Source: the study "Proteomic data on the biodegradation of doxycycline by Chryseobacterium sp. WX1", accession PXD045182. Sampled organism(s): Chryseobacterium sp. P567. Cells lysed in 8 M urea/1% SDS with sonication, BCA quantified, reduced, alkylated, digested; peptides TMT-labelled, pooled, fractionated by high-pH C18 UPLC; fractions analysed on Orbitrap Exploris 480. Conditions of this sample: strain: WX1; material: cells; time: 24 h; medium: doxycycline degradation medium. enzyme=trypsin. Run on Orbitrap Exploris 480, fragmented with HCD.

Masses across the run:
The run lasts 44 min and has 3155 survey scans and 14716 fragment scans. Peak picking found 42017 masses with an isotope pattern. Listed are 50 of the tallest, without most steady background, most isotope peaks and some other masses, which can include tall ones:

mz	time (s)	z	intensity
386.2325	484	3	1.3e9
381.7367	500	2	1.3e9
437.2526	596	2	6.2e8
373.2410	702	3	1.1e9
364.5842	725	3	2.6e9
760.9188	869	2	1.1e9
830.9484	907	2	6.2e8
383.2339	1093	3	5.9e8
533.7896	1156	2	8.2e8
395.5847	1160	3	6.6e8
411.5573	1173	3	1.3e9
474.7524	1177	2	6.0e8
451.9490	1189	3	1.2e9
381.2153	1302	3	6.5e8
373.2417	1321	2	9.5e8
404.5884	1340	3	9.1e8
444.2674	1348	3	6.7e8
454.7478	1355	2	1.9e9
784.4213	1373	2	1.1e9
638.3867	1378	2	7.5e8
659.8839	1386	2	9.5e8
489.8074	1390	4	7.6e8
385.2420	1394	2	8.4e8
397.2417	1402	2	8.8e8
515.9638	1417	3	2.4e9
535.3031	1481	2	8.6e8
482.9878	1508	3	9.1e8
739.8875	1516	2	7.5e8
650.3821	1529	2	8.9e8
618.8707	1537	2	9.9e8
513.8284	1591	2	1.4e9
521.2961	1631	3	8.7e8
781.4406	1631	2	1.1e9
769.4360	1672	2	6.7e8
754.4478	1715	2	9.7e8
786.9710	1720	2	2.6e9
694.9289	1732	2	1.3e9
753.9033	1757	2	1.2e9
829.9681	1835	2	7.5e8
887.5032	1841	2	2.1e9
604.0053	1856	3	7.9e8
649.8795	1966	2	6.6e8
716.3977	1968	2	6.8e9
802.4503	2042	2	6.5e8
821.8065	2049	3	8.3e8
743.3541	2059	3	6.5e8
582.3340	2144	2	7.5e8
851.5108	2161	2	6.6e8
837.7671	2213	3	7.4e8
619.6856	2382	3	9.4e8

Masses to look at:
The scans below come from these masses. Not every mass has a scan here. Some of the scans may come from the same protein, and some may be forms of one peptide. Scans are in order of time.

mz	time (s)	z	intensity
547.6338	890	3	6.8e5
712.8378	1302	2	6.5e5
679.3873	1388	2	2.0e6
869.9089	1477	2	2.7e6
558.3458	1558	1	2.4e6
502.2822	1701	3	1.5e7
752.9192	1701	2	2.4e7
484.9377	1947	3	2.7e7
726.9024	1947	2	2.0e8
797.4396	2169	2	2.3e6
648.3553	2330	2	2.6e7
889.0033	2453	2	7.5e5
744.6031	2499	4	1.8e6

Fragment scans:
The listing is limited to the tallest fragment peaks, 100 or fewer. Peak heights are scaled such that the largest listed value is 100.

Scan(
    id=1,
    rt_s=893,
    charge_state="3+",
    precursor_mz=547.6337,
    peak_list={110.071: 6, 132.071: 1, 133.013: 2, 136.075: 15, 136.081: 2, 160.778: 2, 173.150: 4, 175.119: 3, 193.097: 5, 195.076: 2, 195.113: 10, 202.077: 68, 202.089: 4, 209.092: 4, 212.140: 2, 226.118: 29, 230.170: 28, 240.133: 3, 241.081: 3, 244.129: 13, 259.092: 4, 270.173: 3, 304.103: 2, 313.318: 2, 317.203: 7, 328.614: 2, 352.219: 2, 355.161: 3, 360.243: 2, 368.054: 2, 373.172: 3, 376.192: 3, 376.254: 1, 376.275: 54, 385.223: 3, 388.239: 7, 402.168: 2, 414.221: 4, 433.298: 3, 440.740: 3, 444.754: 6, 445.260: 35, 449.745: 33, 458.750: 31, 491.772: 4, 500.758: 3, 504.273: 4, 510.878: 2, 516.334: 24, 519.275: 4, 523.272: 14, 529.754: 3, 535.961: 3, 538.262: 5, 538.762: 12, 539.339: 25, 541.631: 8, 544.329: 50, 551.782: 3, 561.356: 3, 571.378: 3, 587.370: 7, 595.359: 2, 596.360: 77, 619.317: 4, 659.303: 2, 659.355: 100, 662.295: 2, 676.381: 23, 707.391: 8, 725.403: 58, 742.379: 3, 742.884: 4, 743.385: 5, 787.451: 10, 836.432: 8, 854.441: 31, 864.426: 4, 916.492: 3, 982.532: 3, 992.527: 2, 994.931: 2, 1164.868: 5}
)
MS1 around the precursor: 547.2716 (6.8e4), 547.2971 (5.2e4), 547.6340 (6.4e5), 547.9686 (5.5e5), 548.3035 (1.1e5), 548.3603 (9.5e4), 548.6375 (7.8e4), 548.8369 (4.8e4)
Fragment assignments:
376.275	y1
539.339	y2
270.173	y2(2+)
596.360	y3
725.403	y4
854.441	y5
787.451	b6
916.492	b7
458.750	b7(2+)
523.272	b8(2+)
551.782	b9(2+)
707.391	y4-H2O
836.432	y5-H2O
385.223	b6-H2O(2+)
449.745	b7-H2O(2+)
541.631	parent-H2O(3+)
241.081	internal EE-H2O
259.092	internal EE
136.075	imm(Y)
230.170	cleaved tag
Putative peptide: SAGVDK[+229.1629]EEGYK[+229.1629]
Conf.: firm

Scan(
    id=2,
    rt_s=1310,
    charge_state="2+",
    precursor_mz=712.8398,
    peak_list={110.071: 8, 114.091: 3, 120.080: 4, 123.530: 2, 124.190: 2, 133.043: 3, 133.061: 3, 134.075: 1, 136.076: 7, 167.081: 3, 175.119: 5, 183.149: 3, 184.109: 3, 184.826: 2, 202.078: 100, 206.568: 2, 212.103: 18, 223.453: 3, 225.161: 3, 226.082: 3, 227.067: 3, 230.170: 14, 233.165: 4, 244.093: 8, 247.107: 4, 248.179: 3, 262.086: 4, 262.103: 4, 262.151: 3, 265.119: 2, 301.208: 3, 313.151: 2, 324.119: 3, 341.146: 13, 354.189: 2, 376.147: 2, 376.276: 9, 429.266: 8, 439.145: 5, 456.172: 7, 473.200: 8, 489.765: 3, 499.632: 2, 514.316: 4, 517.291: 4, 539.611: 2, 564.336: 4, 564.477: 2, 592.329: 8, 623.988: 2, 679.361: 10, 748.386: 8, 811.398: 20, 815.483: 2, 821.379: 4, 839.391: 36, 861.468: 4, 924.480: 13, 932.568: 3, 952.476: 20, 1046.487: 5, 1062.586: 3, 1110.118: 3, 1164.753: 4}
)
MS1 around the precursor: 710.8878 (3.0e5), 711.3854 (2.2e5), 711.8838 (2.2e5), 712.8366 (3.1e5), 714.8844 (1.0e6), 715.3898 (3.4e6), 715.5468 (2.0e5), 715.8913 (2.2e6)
Fragment assignments:
133.061	y1
262.103	y2
376.147	y3
473.200	y4
301.208	b1
429.266	b2
592.329	b3
679.361	b4
839.391	b5
952.476	b6
244.093	y2-H2O
456.172	y4-NH3
821.379	b5-H2O
564.336	a3
811.398	a5
924.480	a6
341.146	internal PNE
133.043	imm(C(cam))
136.076	imm(Y)
230.170	cleaved tag
Putative peptide: [+229.1629]-AQYSC[+57.0215]LPNEN
Conf.: firm

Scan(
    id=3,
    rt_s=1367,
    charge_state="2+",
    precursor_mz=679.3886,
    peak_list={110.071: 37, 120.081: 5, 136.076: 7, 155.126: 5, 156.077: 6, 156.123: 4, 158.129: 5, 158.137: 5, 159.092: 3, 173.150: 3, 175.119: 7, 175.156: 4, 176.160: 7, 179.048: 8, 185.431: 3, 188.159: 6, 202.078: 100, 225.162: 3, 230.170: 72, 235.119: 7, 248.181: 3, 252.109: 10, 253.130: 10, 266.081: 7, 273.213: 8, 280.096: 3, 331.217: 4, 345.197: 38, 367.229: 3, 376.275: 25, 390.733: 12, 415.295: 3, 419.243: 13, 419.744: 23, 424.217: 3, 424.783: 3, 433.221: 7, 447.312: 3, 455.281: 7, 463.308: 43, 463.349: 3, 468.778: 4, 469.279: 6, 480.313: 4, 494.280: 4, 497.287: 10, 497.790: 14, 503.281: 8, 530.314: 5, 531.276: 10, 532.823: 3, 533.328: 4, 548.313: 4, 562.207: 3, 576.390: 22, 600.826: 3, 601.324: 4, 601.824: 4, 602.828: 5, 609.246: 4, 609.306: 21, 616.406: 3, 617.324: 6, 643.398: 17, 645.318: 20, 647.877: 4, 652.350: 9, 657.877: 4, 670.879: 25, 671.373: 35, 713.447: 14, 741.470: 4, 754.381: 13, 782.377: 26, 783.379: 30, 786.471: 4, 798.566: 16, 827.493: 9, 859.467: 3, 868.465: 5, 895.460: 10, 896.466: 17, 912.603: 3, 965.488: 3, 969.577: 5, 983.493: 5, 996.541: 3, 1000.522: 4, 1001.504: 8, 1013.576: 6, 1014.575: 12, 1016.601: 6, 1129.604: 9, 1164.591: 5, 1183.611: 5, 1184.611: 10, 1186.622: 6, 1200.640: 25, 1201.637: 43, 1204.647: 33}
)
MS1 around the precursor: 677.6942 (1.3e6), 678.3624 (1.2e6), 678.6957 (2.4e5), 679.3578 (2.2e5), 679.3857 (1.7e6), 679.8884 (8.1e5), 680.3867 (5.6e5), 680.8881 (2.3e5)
Fragment assignments:
376.275	y1
463.308	y2
576.390	y3
713.447	y4
827.493	y5
1013.576	y6
345.197	b1
531.276	b2
645.318	b3
782.377	b4
895.460	b5
996.541	y6-NH3
503.281	a2
617.324	a3
754.381	a4
110.071	imm(H)
159.092	imm(W)
230.170	cleaved tag
Putative peptide: [+229.1629]-DWNHISK[+229.1629]
Conf.: good

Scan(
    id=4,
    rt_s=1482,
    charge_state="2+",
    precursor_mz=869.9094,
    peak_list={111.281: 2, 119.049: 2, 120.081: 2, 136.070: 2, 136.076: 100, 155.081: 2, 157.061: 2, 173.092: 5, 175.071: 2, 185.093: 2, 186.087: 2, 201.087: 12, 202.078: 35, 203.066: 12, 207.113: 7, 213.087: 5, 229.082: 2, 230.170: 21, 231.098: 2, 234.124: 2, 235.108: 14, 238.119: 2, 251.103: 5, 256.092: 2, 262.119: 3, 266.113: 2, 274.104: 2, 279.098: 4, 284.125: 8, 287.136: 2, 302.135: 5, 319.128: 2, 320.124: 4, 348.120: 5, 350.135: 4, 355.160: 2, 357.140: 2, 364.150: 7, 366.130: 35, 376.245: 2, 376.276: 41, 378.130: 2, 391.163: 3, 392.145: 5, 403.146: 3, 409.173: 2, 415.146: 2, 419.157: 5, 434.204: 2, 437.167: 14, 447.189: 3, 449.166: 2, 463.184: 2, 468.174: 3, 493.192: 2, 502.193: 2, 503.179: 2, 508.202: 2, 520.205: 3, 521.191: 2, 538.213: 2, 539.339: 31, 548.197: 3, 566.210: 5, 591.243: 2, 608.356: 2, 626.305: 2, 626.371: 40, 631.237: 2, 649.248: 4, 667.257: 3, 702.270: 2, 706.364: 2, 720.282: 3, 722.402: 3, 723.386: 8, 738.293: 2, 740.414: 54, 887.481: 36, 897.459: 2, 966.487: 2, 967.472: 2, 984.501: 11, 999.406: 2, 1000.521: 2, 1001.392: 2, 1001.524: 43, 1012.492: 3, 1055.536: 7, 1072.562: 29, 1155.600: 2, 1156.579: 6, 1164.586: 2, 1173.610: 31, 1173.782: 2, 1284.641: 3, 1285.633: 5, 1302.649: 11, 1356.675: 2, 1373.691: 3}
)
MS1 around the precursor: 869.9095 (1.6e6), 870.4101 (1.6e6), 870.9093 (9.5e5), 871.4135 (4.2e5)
Fragment assignments:
376.276	y1
539.339	y2
626.371	y3
740.414	y4
887.481	y5
1001.524	y6
1072.562	y7
1173.610	y8
1302.649	y9
1373.691	y10
203.066	b2
366.130	b3
437.167	b4
566.210	b5
667.257	b6
738.293	b7
999.406	b9
608.356	y3-H2O
722.402	y4-H2O
723.386	y4-NH3
984.501	y6-NH3
1055.536	y7-NH3
1155.600	y8-H2O
1156.579	y8-NH3
1284.641	y9-H2O
1285.633	y9-NH3
1356.675	y10-NH3
348.120	b3-H2O
419.157	b4-H2O
548.197	b5-H2O
649.248	b6-H2O
720.282	b7-H2O
175.071	a2
409.173	a4
538.213	a5
155.081	internal TA-H2O
173.092	internal TA
186.087	internal AN
201.087	internal AE
207.113	internal YA-CO
213.087	internal ET-H2O
231.098	internal ET
234.124	internal NF-CO
235.108	internal YA
251.103	internal SY
262.119	internal NF
279.098	internal DY
284.125	internal AET-H2O
287.136	internal TAN
302.135	internal AET
350.135	internal DYA
364.150	internal YAE
434.204	internal TANF
120.081	imm(F)
136.076	imm(Y)
230.170	cleaved tag
Putative peptide: SDYAETANFNSYK[+229.1629]
Conf.: firm

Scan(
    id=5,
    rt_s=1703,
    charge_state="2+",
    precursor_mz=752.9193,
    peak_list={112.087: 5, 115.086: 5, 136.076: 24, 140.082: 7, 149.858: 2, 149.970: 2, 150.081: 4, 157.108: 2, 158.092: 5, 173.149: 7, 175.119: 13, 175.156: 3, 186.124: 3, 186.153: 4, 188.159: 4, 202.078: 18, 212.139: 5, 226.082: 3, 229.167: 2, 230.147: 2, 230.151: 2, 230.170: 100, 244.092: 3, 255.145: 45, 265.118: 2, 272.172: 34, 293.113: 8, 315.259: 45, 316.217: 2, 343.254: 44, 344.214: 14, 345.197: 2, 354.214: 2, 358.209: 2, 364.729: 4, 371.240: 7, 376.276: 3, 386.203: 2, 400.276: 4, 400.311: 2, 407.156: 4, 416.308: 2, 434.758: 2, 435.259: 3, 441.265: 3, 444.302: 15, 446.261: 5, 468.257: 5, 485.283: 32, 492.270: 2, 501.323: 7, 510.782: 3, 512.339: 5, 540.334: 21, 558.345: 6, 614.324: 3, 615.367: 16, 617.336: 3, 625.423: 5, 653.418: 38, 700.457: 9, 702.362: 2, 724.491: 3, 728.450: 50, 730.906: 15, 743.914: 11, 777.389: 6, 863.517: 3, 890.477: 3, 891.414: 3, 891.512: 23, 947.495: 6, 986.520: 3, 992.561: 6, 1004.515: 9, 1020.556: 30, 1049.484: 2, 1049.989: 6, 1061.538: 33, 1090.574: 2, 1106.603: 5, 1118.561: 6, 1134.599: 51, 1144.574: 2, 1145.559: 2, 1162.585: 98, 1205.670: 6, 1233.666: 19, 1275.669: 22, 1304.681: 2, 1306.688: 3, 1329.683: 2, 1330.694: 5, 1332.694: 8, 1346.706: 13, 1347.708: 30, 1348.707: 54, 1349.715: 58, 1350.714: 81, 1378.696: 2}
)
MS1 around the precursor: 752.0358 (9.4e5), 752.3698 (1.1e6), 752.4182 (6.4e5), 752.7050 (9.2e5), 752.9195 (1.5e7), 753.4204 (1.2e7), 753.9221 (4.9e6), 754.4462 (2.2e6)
Fragment assignments:
175.119	y1
272.172	y2
371.240	y3
485.283	y4
614.324	y5
777.389	y6
890.477	y7
947.495	y8
1004.515	y9
1061.538	y10
1162.585	y11
343.254	b1
444.302	b2
501.323	b3
558.345	b4
615.367	b5
728.450	b6
891.512	b7
1020.556	b8
1134.599	b9
1233.666	b10
157.108	y1-H2O
158.092	y1-NH3
255.145	y2-NH3
354.214	y3-NH3
468.257	y4-NH3
1144.574	y11-H2O
1145.559	y11-NH3
540.334	b4-H2O
315.259	a1
416.308	a2
700.457	a6
863.517	a7
992.561	a8
1106.603	a9
1205.670	a10
743.914	parent-H2O(2+)
226.082	internal EN-H2O
244.092	internal EN
265.118	internal YE-CO
293.113	internal YE
407.156	internal YEN
112.087	imm(R-NH3)
136.076	imm(Y)
230.170	cleaved tag
Putative peptide: [+229.1629]-ITGGGLYENVPR
Conf.: firm

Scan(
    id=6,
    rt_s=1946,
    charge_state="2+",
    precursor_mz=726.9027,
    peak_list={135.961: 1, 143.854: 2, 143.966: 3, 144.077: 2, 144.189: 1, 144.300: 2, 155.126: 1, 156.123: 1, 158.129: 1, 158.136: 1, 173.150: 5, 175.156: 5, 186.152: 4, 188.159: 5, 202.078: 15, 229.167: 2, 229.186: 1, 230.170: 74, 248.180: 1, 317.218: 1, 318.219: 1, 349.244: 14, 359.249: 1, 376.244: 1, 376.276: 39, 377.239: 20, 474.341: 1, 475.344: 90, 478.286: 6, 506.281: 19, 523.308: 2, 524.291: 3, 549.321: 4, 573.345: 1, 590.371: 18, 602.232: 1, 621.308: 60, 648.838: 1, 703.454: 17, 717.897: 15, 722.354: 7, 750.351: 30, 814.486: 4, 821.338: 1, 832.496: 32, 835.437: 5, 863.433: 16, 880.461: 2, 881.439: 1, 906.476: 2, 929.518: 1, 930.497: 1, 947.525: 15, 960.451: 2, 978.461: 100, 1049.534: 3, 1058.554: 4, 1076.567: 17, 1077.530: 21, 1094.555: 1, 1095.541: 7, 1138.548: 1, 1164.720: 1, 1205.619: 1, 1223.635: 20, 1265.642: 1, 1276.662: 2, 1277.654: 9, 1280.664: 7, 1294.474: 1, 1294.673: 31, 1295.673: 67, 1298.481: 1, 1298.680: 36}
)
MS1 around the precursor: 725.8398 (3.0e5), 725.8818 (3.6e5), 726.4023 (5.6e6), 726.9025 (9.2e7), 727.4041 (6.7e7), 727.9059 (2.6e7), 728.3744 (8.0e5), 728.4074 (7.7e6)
Fragment assignments:
376.276	y1
475.344	y2
590.371	y3
703.454	y4
832.496	y5
947.525	y6
1076.567	y7
377.239	b1
506.281	b2
621.308	b3
750.351	b4
863.433	b5
978.461	b6
1077.530	b7
359.249	y1-NH3
573.345	y3-NH3
814.486	y5-H2O
929.518	y6-H2O
930.497	y6-NH3
1058.554	y7-H2O
960.451	b6-H2O
349.244	a1
478.286	a2
722.354	a4
835.437	a5
1049.534	a7
717.897	parent-H2O(2+)
230.170	cleaved tag
Putative peptide: [+229.1629]-FEDELDVK[+229.1629]
Conf.: firm

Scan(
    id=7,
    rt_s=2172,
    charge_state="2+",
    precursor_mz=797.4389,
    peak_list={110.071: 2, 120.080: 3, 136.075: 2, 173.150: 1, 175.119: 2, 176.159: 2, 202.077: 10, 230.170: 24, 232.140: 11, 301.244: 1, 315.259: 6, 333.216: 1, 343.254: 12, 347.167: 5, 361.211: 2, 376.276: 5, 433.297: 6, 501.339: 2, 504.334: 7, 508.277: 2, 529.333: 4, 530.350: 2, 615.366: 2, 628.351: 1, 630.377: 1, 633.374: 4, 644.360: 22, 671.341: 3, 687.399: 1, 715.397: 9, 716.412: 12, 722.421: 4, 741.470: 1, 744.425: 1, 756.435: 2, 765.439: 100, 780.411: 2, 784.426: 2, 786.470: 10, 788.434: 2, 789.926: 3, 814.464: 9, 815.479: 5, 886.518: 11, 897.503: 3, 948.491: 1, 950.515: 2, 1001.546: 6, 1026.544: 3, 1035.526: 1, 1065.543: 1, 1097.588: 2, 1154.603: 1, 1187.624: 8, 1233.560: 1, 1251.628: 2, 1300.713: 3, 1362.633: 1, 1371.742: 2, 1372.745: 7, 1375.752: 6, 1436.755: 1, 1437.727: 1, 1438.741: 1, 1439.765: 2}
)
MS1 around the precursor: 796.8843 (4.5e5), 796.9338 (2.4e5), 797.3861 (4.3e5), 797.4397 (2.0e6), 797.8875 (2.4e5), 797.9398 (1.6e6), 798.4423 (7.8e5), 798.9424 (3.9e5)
Fragment assignments:
376.276	y1
433.297	y2
504.334	y3
633.374	y4
780.411	y5
950.515	y7
1065.543	y8
1251.628	y9
343.254	b1
529.333	b2
644.360	b3
715.397	b4
814.464	b5
615.366	y4-H2O
716.412	y5-CH4SO
815.479	y6-CH4SO
886.518	y7-CH4SO
1001.546	y8-CH4SO
1187.624	y9-CH4SO
897.503	b6-CH4SO
1026.544	b7-CH4SO
1097.588	b8-CH4SO
1154.603	b9-CH4SO
315.259	a1
501.339	a2
687.399	a4
786.470	a5
765.439	parent-CH4SO(2+)
788.434	parent-H2O(2+)
230.170	cleaved tag
Putative peptide: [+229.1629]-LWDAVM[+15.9949]EAGK[+229.1629]
Conf.: firm

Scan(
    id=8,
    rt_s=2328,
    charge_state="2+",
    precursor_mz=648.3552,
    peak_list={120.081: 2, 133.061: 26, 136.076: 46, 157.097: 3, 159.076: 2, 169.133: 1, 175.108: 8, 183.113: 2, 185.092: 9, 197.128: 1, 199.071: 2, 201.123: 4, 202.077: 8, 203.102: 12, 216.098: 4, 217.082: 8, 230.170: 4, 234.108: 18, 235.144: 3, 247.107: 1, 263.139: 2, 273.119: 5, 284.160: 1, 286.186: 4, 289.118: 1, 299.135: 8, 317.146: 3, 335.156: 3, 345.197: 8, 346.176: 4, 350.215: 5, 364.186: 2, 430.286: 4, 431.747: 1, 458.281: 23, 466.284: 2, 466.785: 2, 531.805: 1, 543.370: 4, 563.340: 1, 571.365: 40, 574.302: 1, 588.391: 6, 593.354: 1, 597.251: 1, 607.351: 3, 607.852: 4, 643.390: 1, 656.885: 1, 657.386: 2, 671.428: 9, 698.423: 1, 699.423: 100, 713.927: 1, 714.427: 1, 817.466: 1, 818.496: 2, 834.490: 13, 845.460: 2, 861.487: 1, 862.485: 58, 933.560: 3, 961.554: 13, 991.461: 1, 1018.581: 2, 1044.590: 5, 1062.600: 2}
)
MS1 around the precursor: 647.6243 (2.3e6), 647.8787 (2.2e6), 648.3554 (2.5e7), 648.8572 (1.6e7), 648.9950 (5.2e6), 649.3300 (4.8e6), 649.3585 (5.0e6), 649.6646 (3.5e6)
Fragment assignments:
133.061	y1
234.108	y2
335.156	y3
345.197	b1
458.281	b2
571.365	b3
699.423	b4
862.485	b5
961.554	b6
1062.600	b7
216.098	y2-H2O
217.082	y2-NH3
317.146	y3-H2O
845.460	b5-NH3
1044.590	b7-H2O
430.286	a2
543.370	a3
671.428	a4
834.490	a5
933.560	a6
175.108	internal TT-CO
183.113	internal VT-H2O
185.092	internal TT-H2O
201.123	internal VT
203.102	internal TT
235.144	internal YV-CO
263.139	internal YV
346.176	internal YVT-H2O
364.186	internal YVT
136.076	imm(Y)
230.170	cleaved tag
Putative peptide: [+229.1629]-DLLQYVTTN
Conf.: firm

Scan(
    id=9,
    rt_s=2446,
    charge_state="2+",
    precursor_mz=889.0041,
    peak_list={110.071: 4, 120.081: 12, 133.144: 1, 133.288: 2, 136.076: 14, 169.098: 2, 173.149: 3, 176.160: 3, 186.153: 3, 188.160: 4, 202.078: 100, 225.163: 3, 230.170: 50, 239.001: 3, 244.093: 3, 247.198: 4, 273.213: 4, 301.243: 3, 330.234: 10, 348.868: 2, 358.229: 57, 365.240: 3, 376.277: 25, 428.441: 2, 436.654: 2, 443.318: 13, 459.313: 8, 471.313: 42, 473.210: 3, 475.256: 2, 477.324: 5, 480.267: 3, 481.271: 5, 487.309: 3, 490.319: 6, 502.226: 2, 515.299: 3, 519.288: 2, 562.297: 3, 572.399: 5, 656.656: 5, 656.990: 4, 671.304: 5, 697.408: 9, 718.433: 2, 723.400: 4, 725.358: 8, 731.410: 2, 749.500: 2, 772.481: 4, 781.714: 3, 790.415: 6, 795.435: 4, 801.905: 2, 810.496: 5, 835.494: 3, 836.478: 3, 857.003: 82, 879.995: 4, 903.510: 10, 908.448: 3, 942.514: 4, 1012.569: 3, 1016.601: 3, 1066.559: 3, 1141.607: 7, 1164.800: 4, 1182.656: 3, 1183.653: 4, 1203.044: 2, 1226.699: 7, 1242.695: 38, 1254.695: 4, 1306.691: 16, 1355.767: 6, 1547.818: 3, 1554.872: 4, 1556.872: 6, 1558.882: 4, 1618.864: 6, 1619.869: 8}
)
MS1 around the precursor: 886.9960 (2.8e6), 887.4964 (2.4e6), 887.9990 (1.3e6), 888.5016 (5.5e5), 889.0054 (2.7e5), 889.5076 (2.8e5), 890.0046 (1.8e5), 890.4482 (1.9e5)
Fragment assignments:
376.277	y1
836.478	y5
1306.691	y9
358.229	b1
471.313	b2
697.408	b4
810.496	b5
1012.569	b7
1141.607	b8
1254.695	b9
459.313	y2-CH4SO
572.399	y3-CH4SO
772.481	y5-CH4SO
903.510	y6-CH4SO
475.256	y6-H2O(2+)
1016.601	y7-CH4SO
1242.695	y9-CH4SO
330.234	a1
443.318	a2
1226.699	a9
857.003	parent-CH4SO(2+)
879.995	parent-H2O(2+)
671.304	internal PEIMAE
230.170	cleaved tag
Putative peptide: [+229.1629]-QIPEIMAEIM[+15.9949]K[+229.1629]
Conf.: firm

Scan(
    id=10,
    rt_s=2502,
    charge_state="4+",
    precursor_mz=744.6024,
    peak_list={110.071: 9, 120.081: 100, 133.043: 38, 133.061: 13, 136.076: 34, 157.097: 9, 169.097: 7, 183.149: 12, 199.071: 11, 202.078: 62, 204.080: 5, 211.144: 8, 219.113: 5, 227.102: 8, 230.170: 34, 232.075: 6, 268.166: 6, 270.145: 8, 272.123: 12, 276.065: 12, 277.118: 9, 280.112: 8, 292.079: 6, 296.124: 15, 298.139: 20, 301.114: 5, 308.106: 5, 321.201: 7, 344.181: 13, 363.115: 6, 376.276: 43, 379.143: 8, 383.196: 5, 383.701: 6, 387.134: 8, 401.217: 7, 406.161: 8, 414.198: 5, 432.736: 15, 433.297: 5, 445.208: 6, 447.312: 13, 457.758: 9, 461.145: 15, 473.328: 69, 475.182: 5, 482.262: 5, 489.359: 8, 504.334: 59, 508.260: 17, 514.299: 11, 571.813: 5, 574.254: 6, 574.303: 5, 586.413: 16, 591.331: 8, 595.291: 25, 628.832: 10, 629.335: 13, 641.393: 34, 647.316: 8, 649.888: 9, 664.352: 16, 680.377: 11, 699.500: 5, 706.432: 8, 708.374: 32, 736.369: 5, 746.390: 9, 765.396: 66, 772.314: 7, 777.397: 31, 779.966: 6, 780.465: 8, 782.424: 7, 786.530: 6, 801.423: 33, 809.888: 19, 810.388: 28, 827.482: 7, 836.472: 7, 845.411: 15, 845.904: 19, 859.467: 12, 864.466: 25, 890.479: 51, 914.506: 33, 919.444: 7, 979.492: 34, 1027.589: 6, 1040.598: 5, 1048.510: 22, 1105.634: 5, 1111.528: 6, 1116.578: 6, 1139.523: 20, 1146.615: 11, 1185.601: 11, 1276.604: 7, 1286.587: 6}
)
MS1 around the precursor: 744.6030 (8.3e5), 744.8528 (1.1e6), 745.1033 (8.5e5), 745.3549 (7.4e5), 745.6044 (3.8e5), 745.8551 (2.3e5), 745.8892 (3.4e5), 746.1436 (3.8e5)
Fragment assignments:
376.276	y1
447.312	y2
504.334	y3
641.393	y4
321.201	y4(2+)
801.423	y5
401.217	y5(2+)
914.506	y6
457.758	y6(2+)
1027.589	y7
514.299	y7(2+)
571.813	y8(2+)
628.832	y9(2+)
664.352	y10(2+)
809.888	y12(2+)
845.411	y13(2+)
508.260	b2
595.291	b3
708.374	b4
765.396	b5
864.466	b6
979.492	b7
1139.523	b8
1286.587	b9
680.377	a4
836.472	a6
1111.528	a8
157.097	internal GV
204.080	internal C[+57.0215]A-CO
219.113	internal FA
232.075	internal C[+57.0215]A
272.123	internal GVD
276.065	internal DC[+57.0215]
280.112	internal C[+57.0215]F-CO
292.079	internal MC[+57.0215]
301.114	internal AND
308.106	internal C[+57.0215]F
363.115	internal AMC[+57.0215]
379.143	internal C[+57.0215]FA
414.198	internal ANDI
461.145	internal C[+57.0215]AND
110.071	imm(H)
120.081	imm(F)
133.043	imm(C(cam))
136.076	imm(Y)
230.170	cleaved tag
629.335	y9(2+)+i
810.388	y12(2+)+i
Putative peptide: [+229.1629]-YDSIGVDC[+57.0215]FAMC[+57.0215]ANDILC[+57.0215]HGAK[+229.1629]
Conf.: firm

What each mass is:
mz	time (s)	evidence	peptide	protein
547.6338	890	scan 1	SAGVDK[+229.1629]EEGYK[+229.1629]	purM
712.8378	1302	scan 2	[+229.1629]-AQYSC[+57.0215]LPNEN	gcvT
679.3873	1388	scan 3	[+229.1629]-DWNHISK[+229.1629]	gcvT
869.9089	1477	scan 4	SDYAETANFNSYK[+229.1629]	DUF4136 domain-containing protein (A0A1Z3W945)
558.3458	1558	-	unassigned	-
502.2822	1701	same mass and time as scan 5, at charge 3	[+229.1629]-ITGGGLYENVPR	purM
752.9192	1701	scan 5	[+229.1629]-ITGGGLYENVPR	purM
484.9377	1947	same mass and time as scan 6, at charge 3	[+229.1629]-FEDELDVK[+229.1629]	LysR family transcriptional regulator (A0A1Z3W5J5)
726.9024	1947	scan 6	[+229.1629]-FEDELDVK[+229.1629]	LysR family transcriptional regulator (A0A1Z3W5J5)
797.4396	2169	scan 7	[+229.1629]-LWDAVM[+15.9949]EAGK[+229.1629]	gcvT
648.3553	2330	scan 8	[+229.1629]-DLLQYVTTN	gcvT
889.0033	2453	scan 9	[+229.1629]-QIPEIMAEIM[+15.9949]K[+229.1629]	DUF4136 domain-containing protein (A0A1Z3W945)
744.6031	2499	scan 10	[+229.1629]-YDSIGVDC[+57.0215]FAMC[+57.0215]ANDILC[+57.0215]HGAK[+229.1629]	purM

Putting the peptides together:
- Scans 1, 5 and 10: 3 peptides of Phosphoribosylformylglycinamidine cyclo-ligase (purM, A0A411DLZ8, Chryseobacterium indologenes). These scans cover residues 7-17, 75-96 and 238-249 of its 330 residues.
- Scans 2, 3, 7 and 8: 4 peptides of Aminomethyltransferase (gcvT, A0A411DM20, Chryseobacterium indologenes). These scans cover residues 63-71, 81-90, 119-125 and 206-215 of its 358 residues.
- Scans 4 and 9: 2 peptides of DUF4136 domain-containing protein (EG352_09660, A0A1Z3W945, Chryseobacterium indologenes). These scans cover residues 26-38 and 158-168 of its 175 residues.